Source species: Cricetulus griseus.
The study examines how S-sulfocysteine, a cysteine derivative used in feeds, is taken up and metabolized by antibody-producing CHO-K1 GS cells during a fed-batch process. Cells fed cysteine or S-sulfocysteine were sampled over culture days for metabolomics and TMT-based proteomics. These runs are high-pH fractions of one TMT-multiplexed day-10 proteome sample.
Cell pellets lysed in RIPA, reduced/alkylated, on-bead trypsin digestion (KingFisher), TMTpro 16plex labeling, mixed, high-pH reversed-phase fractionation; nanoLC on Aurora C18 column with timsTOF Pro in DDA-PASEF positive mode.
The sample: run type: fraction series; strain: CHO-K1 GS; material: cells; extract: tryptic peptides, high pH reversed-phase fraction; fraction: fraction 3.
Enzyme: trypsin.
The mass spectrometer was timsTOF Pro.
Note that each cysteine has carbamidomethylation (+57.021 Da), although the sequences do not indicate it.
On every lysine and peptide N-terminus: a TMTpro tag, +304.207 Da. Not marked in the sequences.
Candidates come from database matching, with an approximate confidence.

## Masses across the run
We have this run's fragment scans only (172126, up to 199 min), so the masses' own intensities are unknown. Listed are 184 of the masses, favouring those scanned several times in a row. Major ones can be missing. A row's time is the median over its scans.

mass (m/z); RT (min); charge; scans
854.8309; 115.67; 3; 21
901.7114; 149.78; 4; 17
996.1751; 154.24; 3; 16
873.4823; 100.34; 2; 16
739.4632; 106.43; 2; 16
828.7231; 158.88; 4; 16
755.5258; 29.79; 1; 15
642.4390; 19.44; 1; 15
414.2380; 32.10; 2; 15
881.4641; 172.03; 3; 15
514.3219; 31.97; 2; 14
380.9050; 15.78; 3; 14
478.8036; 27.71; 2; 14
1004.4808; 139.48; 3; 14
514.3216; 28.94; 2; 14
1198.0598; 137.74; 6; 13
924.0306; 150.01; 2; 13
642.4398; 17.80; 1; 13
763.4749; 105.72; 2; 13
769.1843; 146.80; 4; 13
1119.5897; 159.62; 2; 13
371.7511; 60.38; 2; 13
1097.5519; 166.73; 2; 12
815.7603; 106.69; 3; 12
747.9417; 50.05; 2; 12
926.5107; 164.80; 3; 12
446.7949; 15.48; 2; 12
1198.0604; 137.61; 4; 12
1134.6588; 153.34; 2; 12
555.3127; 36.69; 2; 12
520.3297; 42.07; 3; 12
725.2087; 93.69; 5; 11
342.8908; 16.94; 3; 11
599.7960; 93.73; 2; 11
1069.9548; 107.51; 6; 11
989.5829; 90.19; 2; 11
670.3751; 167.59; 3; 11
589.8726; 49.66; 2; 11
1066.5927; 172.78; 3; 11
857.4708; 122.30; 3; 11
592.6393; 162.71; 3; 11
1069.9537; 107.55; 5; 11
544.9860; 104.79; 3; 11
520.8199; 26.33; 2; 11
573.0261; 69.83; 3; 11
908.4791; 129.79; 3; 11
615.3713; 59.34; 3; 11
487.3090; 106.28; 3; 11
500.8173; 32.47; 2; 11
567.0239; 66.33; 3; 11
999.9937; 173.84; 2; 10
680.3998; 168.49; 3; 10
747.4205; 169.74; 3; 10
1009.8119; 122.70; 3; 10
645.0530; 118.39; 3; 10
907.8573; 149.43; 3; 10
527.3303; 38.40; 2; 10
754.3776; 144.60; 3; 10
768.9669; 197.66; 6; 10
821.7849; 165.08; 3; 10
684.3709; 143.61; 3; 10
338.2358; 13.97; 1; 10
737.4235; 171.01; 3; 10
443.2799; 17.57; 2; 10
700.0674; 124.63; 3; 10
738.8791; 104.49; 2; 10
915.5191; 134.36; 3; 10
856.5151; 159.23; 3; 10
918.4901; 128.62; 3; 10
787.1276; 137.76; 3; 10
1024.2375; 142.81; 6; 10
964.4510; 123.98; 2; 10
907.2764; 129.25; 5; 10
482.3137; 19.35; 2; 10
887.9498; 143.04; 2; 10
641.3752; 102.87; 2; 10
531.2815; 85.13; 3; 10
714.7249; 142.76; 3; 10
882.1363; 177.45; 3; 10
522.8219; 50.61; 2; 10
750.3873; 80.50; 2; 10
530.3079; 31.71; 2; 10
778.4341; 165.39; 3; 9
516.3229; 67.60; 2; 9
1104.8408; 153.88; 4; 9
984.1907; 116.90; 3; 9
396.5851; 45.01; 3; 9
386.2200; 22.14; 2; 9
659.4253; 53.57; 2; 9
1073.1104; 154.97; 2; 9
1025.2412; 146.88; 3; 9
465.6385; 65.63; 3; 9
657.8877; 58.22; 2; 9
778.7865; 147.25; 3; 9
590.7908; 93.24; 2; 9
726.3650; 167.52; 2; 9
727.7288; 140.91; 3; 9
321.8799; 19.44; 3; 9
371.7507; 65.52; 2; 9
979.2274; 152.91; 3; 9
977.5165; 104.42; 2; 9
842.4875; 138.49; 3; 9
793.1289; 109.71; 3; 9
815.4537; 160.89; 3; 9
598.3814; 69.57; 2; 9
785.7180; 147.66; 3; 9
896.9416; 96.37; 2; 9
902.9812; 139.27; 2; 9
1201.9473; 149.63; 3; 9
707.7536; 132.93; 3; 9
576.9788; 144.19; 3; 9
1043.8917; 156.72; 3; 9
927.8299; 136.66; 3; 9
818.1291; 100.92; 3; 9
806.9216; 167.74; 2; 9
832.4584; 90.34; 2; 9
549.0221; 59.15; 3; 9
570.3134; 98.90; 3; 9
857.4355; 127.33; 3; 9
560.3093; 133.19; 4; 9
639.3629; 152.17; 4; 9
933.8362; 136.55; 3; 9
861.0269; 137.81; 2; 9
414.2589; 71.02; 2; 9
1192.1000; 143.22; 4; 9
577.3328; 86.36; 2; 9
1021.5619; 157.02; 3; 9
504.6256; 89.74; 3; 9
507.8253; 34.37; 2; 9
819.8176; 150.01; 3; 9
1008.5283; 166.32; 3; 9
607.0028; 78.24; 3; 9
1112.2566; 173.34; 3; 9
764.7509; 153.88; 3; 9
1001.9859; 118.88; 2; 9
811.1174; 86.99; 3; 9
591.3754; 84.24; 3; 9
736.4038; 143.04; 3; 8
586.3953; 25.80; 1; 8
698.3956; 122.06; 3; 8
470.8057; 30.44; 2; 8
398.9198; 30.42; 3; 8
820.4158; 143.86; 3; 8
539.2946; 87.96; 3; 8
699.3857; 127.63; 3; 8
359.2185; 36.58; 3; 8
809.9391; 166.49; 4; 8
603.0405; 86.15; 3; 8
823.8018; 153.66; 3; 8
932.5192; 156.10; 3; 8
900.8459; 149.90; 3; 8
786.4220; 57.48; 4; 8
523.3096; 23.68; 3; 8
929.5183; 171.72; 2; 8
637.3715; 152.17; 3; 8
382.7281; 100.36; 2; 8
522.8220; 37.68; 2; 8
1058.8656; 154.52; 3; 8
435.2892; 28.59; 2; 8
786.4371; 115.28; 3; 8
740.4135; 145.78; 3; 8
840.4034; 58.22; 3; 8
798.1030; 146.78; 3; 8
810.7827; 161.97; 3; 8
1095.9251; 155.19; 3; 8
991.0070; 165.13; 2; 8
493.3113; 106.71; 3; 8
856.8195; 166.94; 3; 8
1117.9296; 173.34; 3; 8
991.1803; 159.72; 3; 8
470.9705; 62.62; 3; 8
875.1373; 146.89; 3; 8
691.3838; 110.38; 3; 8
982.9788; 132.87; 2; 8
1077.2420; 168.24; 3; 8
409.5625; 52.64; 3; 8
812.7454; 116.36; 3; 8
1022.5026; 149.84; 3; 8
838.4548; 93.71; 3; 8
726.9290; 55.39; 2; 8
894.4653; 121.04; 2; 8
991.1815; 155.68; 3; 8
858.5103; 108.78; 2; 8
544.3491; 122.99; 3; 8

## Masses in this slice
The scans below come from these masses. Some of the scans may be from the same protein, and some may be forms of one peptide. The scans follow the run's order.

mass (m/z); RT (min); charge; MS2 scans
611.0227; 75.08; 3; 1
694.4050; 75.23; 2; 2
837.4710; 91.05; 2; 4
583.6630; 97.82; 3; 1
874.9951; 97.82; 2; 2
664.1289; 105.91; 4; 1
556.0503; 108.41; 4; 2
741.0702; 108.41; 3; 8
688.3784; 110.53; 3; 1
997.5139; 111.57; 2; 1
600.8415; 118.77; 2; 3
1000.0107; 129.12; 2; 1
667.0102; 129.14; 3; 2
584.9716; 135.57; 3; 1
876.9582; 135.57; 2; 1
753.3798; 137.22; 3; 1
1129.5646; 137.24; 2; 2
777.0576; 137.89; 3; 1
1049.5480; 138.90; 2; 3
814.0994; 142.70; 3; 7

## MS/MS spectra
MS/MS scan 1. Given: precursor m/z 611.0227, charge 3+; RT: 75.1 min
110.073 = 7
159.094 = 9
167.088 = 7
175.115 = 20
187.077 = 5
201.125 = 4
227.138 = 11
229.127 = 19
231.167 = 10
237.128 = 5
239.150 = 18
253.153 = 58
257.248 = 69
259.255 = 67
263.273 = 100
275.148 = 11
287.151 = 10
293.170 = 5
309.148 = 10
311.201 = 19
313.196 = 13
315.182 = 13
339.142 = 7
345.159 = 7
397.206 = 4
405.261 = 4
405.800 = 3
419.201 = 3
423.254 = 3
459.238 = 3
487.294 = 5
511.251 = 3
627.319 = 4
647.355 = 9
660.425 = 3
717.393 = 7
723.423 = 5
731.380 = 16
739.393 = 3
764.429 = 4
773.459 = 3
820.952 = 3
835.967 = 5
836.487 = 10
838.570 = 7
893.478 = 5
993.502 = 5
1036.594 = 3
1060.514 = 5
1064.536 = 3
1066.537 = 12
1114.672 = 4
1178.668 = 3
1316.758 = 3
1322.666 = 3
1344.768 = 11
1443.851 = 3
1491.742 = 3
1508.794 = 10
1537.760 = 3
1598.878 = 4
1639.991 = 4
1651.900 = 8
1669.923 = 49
Peptide call: TKFETEQALR - 90%
Ions assigned:
487.29,y4
717.39,y6
838.57,b2
993.50,y8
1114.67,b4
1344.77,b6

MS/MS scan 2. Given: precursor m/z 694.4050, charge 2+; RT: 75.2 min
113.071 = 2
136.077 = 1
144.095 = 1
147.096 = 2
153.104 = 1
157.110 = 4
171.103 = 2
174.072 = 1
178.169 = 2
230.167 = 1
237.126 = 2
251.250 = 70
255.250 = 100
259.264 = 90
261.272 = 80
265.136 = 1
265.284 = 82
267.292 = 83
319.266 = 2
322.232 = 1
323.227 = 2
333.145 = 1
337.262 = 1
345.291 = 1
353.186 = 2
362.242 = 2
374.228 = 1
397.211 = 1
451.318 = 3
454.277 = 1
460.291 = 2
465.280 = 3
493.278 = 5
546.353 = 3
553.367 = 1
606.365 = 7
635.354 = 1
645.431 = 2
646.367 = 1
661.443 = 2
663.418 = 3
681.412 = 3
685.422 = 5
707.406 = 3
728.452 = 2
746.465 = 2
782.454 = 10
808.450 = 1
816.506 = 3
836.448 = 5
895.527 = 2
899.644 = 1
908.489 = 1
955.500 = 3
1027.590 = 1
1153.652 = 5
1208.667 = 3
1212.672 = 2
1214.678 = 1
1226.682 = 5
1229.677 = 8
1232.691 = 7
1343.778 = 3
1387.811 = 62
Peptide call: GMITETK - 85%; or something else - 15%
Ions assigned:
362.24,b1
451.32,y1
465.28,a2
493.28,b2
606.37,b3
681.41,y3
707.41,b4
782.45,y4
808.45,a5
836.45,b5
895.53,y5
1387.81,precursor

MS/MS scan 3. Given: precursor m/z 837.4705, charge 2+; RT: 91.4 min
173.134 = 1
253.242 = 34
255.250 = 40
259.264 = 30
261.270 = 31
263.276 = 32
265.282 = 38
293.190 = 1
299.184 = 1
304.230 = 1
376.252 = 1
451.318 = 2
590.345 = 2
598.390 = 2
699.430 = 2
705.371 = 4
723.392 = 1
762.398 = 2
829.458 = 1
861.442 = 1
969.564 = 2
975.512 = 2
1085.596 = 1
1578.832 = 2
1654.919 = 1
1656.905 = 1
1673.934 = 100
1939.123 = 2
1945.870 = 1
Peptide call: AVDDGVNTFK - 90%
Ions assigned:
376.25,b1
451.32,y1
590.35,b3
598.39,y2
699.43,y3
705.37,b4
762.40,b5
969.56,y6
975.51,b7
1673.93,precursor

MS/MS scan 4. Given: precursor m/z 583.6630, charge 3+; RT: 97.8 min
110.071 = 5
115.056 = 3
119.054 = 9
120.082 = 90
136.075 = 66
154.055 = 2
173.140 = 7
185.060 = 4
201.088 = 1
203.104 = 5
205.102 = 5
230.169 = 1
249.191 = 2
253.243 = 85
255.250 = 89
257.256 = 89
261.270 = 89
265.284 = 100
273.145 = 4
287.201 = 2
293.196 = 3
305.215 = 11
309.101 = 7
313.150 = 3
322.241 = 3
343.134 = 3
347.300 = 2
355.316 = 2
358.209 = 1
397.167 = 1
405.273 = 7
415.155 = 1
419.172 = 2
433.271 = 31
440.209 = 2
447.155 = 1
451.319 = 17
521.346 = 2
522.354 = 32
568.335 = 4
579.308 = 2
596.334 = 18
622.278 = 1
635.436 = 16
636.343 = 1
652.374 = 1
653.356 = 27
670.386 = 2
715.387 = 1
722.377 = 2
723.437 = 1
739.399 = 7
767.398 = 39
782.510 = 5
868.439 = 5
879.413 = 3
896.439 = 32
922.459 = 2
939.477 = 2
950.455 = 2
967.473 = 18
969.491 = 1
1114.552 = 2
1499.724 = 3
Peptide call: QYGNEAFLAK - 99%
Ions assigned:
120.08,imm. F
136.08,imm. Y
201.09,EA internal
305.22,cleaved tag
405.27,a1
433.27,b1
451.32,y1
522.35,y2
568.34,a2
579.31,b2-NH3
596.33,b2
635.44,y3
653.36,b3
739.40,a4
767.40,b4
782.51,y4
868.44,a5
879.41,b5-NH3
896.44,b5
939.48,a6
950.46,b6-NH3
967.47,b6
1114.55,b7

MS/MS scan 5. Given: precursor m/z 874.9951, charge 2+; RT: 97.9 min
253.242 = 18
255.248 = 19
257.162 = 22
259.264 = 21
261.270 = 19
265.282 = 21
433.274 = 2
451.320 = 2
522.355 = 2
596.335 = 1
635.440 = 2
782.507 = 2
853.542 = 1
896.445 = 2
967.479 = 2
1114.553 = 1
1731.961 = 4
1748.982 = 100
Same neutral mass as scan 4, at another charge and at about the same time. Shared peaks include scan 4's b2, b5, b6, b7, y1, y2, y3 and y4.
Peptide call: QYGNEAFLAK - 90%
Ions assigned:
433.27,b1
451.32,y1
522.36,y2
596.34,b2
635.44,y3
782.51,y4
853.54,y5
896.45,b5
967.48,b6
1114.55,b7
1748.98,precursor

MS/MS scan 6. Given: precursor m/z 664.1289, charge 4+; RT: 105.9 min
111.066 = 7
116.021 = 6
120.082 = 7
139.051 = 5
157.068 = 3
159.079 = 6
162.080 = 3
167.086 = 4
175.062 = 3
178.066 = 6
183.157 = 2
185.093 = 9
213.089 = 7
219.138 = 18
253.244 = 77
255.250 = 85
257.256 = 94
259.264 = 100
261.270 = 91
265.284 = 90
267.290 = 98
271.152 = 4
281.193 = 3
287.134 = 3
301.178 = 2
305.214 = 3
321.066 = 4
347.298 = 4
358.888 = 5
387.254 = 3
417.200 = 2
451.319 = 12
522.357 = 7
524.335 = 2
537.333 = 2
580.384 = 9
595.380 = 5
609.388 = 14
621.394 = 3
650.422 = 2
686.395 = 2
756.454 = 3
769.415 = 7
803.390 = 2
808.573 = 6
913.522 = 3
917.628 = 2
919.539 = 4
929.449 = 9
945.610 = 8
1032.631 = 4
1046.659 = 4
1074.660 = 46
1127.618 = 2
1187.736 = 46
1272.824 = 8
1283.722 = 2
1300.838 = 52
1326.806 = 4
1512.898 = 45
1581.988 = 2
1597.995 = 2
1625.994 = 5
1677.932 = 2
Peptide call: KAHEILPDLVCCSAK - 99%
Ions assigned:
305.21,cleaved tag
358.89,b4^3
451.32,y1
522.36,y2
609.39,y3
769.42,y4
929.45,y5
945.61,b3
1046.66,a4
1074.66,b4
1187.74,b5
1512.90,b8
1598.00,a9
1625.99,b9

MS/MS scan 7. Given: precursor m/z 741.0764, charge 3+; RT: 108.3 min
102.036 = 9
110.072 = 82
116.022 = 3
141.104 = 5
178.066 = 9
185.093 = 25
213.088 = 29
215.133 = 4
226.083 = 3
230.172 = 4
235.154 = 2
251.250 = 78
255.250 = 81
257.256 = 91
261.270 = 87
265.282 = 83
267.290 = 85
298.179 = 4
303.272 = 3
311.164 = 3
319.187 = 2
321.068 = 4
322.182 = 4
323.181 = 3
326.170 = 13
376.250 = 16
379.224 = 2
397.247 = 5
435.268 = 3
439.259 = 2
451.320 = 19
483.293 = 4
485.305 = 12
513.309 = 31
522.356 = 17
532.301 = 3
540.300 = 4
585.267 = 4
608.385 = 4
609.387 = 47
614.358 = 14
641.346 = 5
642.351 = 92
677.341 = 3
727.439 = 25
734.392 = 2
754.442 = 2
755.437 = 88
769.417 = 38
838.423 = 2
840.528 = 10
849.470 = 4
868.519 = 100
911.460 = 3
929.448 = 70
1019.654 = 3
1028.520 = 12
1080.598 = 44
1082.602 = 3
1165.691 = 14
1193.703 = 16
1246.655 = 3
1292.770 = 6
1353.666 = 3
Against scan 6, the neutral mass is about 432.28 Da lighter. Recurring here: that scan's y1, y2, y3, y4 and y5. Moved by the same mass: that scan's b8 to 1080.60 (b7 here).
Peptide call: AHEILPDLVCCSAK - 90%
Ions assigned:
110.07,imm. H
185.09,PD-CO internal
213.09,PD internal
321.07,CC internal
326.17,LPD internal
376.25,b1
451.32,y1
483.29,b6^2
513.31,b2
522.36,y2
585.27,PDLVC internal
609.39,y3
614.36,a3
642.35,b3
677.34,y9^2
727.44,a4
755.44,b4
769.42,y4
840.53,a5
868.52,b5
929.45,y5
1028.52,y6
1080.60,b7
1353.67,y9

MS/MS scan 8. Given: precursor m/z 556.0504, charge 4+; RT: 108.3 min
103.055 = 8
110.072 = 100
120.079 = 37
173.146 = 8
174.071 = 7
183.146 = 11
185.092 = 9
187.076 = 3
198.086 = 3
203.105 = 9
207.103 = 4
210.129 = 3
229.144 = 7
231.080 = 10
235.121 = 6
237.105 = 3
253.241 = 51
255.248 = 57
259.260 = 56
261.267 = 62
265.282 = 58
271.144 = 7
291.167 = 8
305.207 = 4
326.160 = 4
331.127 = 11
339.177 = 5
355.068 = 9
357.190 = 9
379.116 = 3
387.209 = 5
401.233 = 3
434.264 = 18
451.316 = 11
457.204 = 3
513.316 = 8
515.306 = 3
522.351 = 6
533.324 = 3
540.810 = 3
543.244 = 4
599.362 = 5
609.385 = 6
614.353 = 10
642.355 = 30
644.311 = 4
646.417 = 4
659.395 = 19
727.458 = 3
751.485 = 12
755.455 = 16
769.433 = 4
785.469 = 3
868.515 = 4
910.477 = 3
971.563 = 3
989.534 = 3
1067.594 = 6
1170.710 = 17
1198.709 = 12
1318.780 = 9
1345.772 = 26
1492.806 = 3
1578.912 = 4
Same neutral mass as scan 7, in a different charge state and at about the same time. Shared peaks include scan 7's b2, b3, b5, y1, y2, y3 and y4.
Peptide call: AHEILPDLVCCSAK - 98%
Ions assigned:
110.07,imm. H
451.32,y1
513.32,b2
522.35,y2
540.81,b7^2
609.39,y3
614.35,a3
642.36,b3
769.43,y4
868.52,b5

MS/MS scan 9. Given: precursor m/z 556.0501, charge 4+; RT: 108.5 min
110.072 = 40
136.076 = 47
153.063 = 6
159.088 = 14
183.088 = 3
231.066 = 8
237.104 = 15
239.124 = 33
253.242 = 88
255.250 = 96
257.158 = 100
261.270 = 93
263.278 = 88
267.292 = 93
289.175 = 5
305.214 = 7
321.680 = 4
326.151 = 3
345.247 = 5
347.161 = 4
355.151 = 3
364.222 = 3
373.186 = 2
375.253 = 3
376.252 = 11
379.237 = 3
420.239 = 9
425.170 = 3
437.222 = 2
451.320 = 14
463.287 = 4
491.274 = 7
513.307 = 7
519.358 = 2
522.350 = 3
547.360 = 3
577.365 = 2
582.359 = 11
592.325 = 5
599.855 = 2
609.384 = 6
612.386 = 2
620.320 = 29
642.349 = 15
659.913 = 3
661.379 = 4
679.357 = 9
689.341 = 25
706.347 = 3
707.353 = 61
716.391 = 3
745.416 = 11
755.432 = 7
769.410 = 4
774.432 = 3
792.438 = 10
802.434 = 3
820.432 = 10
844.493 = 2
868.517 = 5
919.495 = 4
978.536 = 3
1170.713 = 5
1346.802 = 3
Same precursor as scan 8 and at about the same time. Recurring here: that scan's b2, b3, b5, y1, y2 and y3.
Peptide call: AHEILPDLVCCSAK - 90%
Ions assigned:
110.07,imm. H
257.16,b2^2
305.21,cleaved tag
321.68,b3^2
376.25,b1
451.32,y1
513.31,b2
522.35,y2
609.38,y3
642.35,b3
755.43,b4
769.41,y4
868.52,b5
Looks chimeric with: DAESLVYMK, 3+, precursor 555.31. Ions: b2 491.27, y2 582.36, b3 620.32, b4 707.35, y3 745.42, b5 820.43, b6 919.50

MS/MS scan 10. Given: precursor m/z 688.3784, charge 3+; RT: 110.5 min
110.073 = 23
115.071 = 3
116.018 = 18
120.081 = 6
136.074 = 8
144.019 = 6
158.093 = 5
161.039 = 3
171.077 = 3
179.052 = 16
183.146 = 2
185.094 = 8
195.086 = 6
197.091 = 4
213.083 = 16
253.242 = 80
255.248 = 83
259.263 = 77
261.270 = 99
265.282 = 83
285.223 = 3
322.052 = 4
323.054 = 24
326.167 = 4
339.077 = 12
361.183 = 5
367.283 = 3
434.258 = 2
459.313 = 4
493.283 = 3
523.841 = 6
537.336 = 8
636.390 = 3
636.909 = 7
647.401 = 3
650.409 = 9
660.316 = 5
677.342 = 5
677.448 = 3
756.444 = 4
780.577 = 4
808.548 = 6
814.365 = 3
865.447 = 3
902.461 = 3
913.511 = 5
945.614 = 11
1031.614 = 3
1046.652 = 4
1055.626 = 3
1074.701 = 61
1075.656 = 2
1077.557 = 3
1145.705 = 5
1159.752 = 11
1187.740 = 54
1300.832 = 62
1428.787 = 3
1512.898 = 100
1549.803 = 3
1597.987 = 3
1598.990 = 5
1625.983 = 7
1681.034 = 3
Compared with scan 6, this peptide measures about 590.37 Da lighter. Recurring here: scan 6's b3, b5, b8 and b9. Shifted by that mass: scan 6's y5 to 339.08 (y2 here).
Peptide call: KAHEILPDLVCC - 99%
Ions assigned:
110.07,imm. H
161.04,y1-H2O
179.05,y1
339.08,y2
808.55,b2
945.61,b3
1187.74,b5
1300.83,b6
1512.90,b8
1597.99,a9
1598.99,a9 13C
1625.98,b9

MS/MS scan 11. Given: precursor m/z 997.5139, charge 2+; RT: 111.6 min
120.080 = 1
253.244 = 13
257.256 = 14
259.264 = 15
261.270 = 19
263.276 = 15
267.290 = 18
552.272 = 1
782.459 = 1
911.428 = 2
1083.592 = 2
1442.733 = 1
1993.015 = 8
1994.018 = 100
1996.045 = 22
Peptide call: SCPFDGMITETK - 90%
Ions assigned:
120.08,imm. F
552.27,b2
782.46,y4
911.43,b5
1083.59,y7
1442.73,y10

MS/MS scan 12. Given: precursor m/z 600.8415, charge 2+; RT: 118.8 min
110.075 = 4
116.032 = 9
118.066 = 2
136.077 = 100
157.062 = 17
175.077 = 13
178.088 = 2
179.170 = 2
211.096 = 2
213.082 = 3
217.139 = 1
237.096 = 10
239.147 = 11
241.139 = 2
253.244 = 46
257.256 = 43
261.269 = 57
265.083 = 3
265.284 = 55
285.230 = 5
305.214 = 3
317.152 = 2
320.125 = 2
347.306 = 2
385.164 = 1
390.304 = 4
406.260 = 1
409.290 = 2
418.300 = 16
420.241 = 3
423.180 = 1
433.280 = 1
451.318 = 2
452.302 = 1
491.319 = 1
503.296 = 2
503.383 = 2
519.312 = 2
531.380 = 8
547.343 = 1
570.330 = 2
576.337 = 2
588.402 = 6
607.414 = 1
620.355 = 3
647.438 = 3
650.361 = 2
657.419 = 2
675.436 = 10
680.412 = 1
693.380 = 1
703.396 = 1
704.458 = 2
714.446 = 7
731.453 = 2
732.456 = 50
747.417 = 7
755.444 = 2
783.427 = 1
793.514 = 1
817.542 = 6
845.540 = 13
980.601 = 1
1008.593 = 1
Peptide call: ILGSGIYSS - 99%
Ions assigned:
136.08,imm. Y
305.21,cleaved tag
390.30,a1
418.30,b1
503.38,a2
531.38,b2
588.40,b3
647.44,a4
657.42,b4-H2O
675.44,b4
704.46,a5
714.45,b5-H2O
732.46,b5
817.54,a6
845.54,b6
1008.59,b7

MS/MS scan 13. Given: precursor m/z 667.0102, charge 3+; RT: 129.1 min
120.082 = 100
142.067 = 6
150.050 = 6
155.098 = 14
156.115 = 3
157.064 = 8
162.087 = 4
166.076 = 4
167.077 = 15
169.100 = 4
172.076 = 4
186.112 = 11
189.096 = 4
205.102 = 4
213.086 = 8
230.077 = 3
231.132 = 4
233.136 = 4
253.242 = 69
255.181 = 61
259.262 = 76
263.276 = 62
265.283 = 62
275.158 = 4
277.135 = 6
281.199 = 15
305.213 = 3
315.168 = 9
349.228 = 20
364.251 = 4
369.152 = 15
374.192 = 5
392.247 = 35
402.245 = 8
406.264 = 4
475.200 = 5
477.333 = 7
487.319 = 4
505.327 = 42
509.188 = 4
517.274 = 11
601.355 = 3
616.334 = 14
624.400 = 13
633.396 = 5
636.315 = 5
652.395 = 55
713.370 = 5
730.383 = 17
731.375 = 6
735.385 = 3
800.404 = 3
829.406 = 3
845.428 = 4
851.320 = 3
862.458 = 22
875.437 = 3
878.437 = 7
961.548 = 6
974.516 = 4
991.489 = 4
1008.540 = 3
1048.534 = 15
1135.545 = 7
Peptide call: SIFPDSGNFNVDNIR - 99%
Ions assigned:
120.08,imm. F
305.21,cleaved tag
364.25,a1
392.25,b1
402.25,y3
477.33,a2
487.32,b2-H2O
505.33,b2
517.27,y4
616.33,y5
624.40,a3
652.40,b3
713.37,y6-NH3
730.38,y6
991.49,y8
1008.54,b7
1048.53,y9
1135.55,y10

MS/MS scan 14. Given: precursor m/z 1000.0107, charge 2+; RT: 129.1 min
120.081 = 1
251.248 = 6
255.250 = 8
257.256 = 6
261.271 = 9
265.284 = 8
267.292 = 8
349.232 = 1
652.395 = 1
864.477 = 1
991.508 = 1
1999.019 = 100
Peptide call: SIFPDSGNFNVDNIR - 60%; or something else - 40%
Ions assigned:
120.08,imm. F
652.40,b3
864.48,b5
991.51,y8
1999.02,precursor

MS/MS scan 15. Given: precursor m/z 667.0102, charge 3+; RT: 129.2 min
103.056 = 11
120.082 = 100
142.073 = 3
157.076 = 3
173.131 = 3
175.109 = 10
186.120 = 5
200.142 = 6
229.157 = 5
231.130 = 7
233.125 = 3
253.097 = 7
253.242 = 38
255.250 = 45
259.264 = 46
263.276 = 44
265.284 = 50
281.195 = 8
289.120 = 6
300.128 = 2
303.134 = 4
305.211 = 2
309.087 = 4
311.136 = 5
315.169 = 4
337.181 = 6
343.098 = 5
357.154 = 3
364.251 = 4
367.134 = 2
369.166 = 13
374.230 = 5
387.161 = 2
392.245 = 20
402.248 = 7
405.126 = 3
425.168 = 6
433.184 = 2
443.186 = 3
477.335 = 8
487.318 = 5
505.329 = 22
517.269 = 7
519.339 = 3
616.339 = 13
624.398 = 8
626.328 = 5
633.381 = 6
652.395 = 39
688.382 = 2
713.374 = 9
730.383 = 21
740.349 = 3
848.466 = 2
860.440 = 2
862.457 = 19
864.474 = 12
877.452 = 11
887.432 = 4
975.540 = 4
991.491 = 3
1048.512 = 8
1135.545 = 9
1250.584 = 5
The same precursor as scan 13 and at about the same time. The peaks in common include scan 13's b3, y3, y4, y5, y6, y8, y9 and y10.
Peptide call: SIFPDSGNFNVDNIR - 99%
Ions assigned:
120.08,imm. F
305.21,cleaved tag
364.25,a1
392.25,b1
402.25,y3
433.18,GNFN internal
443.19,NVDN internal
477.34,a2
487.32,b2-H2O
505.33,b2
517.27,y4
616.34,y5
624.40,a3
652.40,b3
730.38,y6
864.47,b5
877.45,y7
991.49,y8
1048.51,y9
1135.55,y10
1250.58,y11

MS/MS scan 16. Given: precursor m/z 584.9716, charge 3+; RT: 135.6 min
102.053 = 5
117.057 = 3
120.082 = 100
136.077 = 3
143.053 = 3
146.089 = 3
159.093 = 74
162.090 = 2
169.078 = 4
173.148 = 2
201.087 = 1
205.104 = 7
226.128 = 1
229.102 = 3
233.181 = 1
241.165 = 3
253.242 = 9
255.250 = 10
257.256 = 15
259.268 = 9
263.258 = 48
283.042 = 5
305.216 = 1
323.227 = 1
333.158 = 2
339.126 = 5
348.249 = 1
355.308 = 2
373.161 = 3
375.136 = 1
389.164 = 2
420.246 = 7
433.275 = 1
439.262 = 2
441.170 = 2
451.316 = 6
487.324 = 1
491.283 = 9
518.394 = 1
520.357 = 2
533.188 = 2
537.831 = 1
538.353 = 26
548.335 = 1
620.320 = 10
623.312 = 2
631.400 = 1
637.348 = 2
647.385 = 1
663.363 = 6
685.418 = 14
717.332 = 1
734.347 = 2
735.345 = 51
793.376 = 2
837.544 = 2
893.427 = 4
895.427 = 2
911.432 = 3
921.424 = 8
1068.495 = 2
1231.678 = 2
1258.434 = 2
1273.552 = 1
Peptide call: DAEDWFFSK - 99%
Ions assigned:
120.08,imm. F
159.09,imm. W
201.09,AE internal
305.22,cleaved tag
420.25,b1
451.32,y1
491.28,b2
538.35,y2
620.32,b3
623.31,y7-NH3^2
685.42,y3
717.33,b4-H2O
735.35,b4
893.43,a5
921.42,b5
1068.50,b6

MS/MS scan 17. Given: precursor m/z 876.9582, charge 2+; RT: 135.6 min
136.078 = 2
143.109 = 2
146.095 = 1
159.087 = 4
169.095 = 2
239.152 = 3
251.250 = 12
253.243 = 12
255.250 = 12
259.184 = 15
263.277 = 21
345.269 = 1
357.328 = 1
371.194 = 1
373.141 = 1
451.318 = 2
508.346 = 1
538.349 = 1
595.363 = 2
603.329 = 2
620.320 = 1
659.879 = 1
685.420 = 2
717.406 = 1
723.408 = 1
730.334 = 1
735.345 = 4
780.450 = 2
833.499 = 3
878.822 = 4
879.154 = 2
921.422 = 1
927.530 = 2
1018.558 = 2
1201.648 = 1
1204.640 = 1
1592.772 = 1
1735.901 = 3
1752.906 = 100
Same neutral mass as scan 16, at another charge and at about the same time. Shared peaks include that scan's b3, b4, b5, y1, y2 and y3.
Peptide call: DAEDWFFSK - 90%
Ions assigned:
451.32,y1
538.35,y2
620.32,b3
685.42,y3
735.35,b4
921.42,b5
1018.56,y5
1752.91,precursor

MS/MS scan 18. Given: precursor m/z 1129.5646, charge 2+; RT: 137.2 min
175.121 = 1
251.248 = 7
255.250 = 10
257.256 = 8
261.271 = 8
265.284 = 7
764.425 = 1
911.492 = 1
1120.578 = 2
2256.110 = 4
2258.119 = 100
Peptide call: CVSIFPDSGNFNVDNIR - 60%; or something else - 40%
Ions assigned:
175.12,y1
764.43,b4
911.49,b5
1120.58,precursor-H2O^2
2258.12,precursor

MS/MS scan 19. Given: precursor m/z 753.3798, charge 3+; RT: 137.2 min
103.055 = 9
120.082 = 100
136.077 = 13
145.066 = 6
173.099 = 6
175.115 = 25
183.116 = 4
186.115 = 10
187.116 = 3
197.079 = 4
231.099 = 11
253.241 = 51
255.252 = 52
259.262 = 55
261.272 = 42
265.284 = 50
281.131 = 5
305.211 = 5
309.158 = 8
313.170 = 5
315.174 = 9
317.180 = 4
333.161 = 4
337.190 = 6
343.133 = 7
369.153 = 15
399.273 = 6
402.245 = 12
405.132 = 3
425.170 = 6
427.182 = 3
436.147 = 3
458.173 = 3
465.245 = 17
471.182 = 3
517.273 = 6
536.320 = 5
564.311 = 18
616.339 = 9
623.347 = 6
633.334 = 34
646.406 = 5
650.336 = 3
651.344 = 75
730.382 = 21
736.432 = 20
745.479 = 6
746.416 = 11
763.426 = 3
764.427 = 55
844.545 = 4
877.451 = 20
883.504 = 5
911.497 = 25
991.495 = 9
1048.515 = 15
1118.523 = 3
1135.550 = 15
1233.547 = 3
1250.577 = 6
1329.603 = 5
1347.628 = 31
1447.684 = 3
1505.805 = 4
Relative to scan 13, this peptide measures about 259.11 Da heavier. Shared peaks include that scan's y3, y4, y5, y6, y8, y9 and y10. Shifted by that mass: scan 13's b1 to 651.34 (b3 here), b2 to 764.43 (b4 here), b3 to 911.50 (b5 here).
Peptide call: CVSIFPDSGNFNVDNIR - 99%
Ions assigned:
120.08,imm. F
402.25,y3
465.25,b1
471.18,PDSGN internal
517.27,y4
536.32,a2
564.31,b2
616.34,y5
623.35,a3
633.33,b3-H2O
651.34,b3
730.38,y6
736.43,a4
746.42,b4-H2O
764.43,b4
877.45,y7
883.50,a5
911.50,b5
991.50,y8
1048.52,y9
1118.52,y10-NH3
1135.55,y10
1233.55,y11-NH3
1250.58,y11
1347.63,y12

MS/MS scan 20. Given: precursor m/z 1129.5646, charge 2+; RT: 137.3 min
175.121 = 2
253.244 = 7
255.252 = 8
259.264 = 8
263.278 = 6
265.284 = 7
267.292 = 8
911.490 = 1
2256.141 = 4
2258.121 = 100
Peptide call: CVSIFPDSGNFNVDNIR - 60%; or something else - 40%
Ions assigned:
175.12,y1
911.49,b5
2258.12,precursor

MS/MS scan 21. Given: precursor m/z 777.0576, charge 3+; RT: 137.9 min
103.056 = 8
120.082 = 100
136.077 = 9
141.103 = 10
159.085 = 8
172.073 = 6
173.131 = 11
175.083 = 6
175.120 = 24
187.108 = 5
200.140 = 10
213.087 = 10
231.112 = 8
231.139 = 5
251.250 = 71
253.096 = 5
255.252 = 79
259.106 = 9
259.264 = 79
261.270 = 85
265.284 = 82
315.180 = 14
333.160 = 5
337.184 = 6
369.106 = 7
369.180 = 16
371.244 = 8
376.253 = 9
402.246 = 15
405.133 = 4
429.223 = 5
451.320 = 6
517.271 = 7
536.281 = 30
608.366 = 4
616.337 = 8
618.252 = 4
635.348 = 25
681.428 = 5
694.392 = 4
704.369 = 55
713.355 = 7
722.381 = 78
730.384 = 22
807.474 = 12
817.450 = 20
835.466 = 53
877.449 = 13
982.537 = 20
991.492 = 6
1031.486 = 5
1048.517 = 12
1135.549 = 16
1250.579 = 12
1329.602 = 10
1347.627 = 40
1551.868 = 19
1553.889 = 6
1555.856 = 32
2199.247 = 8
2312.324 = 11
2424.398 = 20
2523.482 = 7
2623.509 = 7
Compared with scan 19, the neutral mass is about 71.03 Da heavier. Shared peaks include that scan's y5, y6, y7, y8, y9, y10, y11 and y12. Moved by the same mass: scan 19's b1 to 536.28 (b2 here), b2 to 635.35 (b3 here), b3 to 722.38 (b4 here), b4 to 835.47 (b5 here), b5 to 982.54 (b6 here).
Peptide call: ACVSIFPDSGNFNVDNIR - 99%
Ions assigned:
120.08,imm. F
172.07,GN internal
175.12,y1
187.11,VS internal
213.09,PD internal
259.11,SGN internal
376.25,b1
402.25,y3
517.27,y4
536.28,b2
616.34,y5
618.25,PDSGNF internal
635.35,b3
694.39,a4
704.37,b4-H2O
713.36,y6-NH3
722.38,b4
730.38,y6
807.47,a5
817.45,b5-H2O
835.47,b5
877.45,y7
982.54,b6
991.49,y8
1031.49,y9-NH3
1048.52,y9
1135.55,y10
1250.58,y11
1329.60,y12-H2O
1347.63,y12

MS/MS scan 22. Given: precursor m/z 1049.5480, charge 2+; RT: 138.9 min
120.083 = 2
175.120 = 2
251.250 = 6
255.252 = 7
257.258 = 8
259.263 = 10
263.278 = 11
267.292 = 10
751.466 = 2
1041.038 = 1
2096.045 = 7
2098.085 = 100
Peptide call: VSIFPDSGNFNVDNIR - 60%; or something else - 40%
Ions assigned:
120.08,imm. F
175.12,y1
751.47,b4
1041.04,precursor-NH3^2
2098.09,precursor

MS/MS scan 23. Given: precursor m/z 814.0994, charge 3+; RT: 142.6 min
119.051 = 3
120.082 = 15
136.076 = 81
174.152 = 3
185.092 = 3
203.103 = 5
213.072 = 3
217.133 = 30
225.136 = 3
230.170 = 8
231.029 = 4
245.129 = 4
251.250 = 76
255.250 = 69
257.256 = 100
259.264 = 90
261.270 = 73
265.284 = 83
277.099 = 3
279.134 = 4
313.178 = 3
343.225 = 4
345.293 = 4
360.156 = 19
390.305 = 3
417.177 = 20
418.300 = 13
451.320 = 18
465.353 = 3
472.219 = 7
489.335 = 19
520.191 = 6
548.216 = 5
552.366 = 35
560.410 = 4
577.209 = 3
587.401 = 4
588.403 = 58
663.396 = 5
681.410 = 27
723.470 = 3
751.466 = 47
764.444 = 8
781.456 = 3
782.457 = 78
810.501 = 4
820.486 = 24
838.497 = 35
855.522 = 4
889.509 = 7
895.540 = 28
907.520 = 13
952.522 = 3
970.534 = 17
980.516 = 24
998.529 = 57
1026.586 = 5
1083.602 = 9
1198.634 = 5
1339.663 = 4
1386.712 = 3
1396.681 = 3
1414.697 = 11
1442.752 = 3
Compared with scan 11, this peptide measures about 446.26 Da heavier. Shared peaks include scan 11's y4, y7 and y10. Shifted by that mass: scan 11's b2 to 998.53 (b6 here).
Peptide call: IAVYSCPFDGMITETK - 99%
Ions assigned:
120.08,imm. F
136.08,imm. Y
217.13,PF-CO internal
245.13,PF internal
360.16,PFD internal
390.31,a1
417.18,PFDG internal
418.30,b1
451.32,y1
489.34,b2
548.22,PFDGM internal
552.37,y2
560.41,a3
588.40,b3
663.40,y3-H2O
681.41,y3
723.47,a4
751.47,b4
764.44,y4-H2O
782.46,y4
810.50,a5
820.49,b5-H2O
838.50,b5
895.54,y5
970.53,a6
980.52,b6-H2O
998.53,b6
1026.59,y6
1083.60,y7
1198.63,y8
1339.66,b9-H2O
1386.71,a10
1396.68,b10-H2O
1414.70,b10
1442.75,y10

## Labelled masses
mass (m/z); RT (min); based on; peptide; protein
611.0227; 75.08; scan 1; TKFETEQALR; KRT17 of Homo sapiens (or a close relative), a contaminant
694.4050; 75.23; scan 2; GMITETK; Cct8
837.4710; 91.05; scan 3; AVDDGVNTFK; Cct8
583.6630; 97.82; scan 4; QYGNEAFLAK; Cct8
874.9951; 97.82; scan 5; QYGNEAFLAK; Cct8
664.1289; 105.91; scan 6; KAHEILPDLVCCSAK; Cct8
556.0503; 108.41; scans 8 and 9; AHEILPDLVCCSAK; Cct8
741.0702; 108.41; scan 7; AHEILPDLVCCSAK; Cct8
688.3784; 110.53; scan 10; KAHEILPDLVCC; Cct8
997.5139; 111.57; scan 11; SCPFDGMITETK; Cct8
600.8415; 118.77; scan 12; ILGSGIYSS; Cct8
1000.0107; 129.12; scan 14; SIFPDSGNFNVDNIR (uncertain); Cct8, if the peptide is right
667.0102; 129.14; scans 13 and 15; SIFPDSGNFNVDNIR; Cct8
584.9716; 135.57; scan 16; DAEDWFFSK; KRT17 of Homo sapiens (or a close relative), a contaminant
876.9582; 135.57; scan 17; DAEDWFFSK; KRT17 of Homo sapiens (or a close relative), a contaminant
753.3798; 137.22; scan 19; CVSIFPDSGNFNVDNIR; Cct8
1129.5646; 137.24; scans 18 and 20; CVSIFPDSGNFNVDNIR (uncertain); Cct8, if the peptide is right
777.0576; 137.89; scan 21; ACVSIFPDSGNFNVDNIR; Cct8
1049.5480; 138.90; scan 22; VSIFPDSGNFNVDNIR (uncertain); Cct8, if the peptide is right
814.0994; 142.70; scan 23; IAVYSCPFDGMITETK; Cct8

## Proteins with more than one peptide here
- Scans 1, 16 and 17: 2 peptides of Keratin, type I cytoskeletal 17 (KRT17, Q04695, Homo sapiens), a common contaminant. These scans cover residues 171-180 and 270-278 of its 432 residues.
- Scans 2, 3, 4, 5, 6, 7, 8, 9, 10, 11, 12, 13, 15, 19, 21 and 23: 12 peptides of T-complex protein 1 subunit theta (Cct8, A0A8C2QC84). These scans cover residues 138-152, 172-181, 186-203, 207-215, 239-254 and 391-400 of its 548 residues. Scans 14, 18, 20 and 22 may belong here too.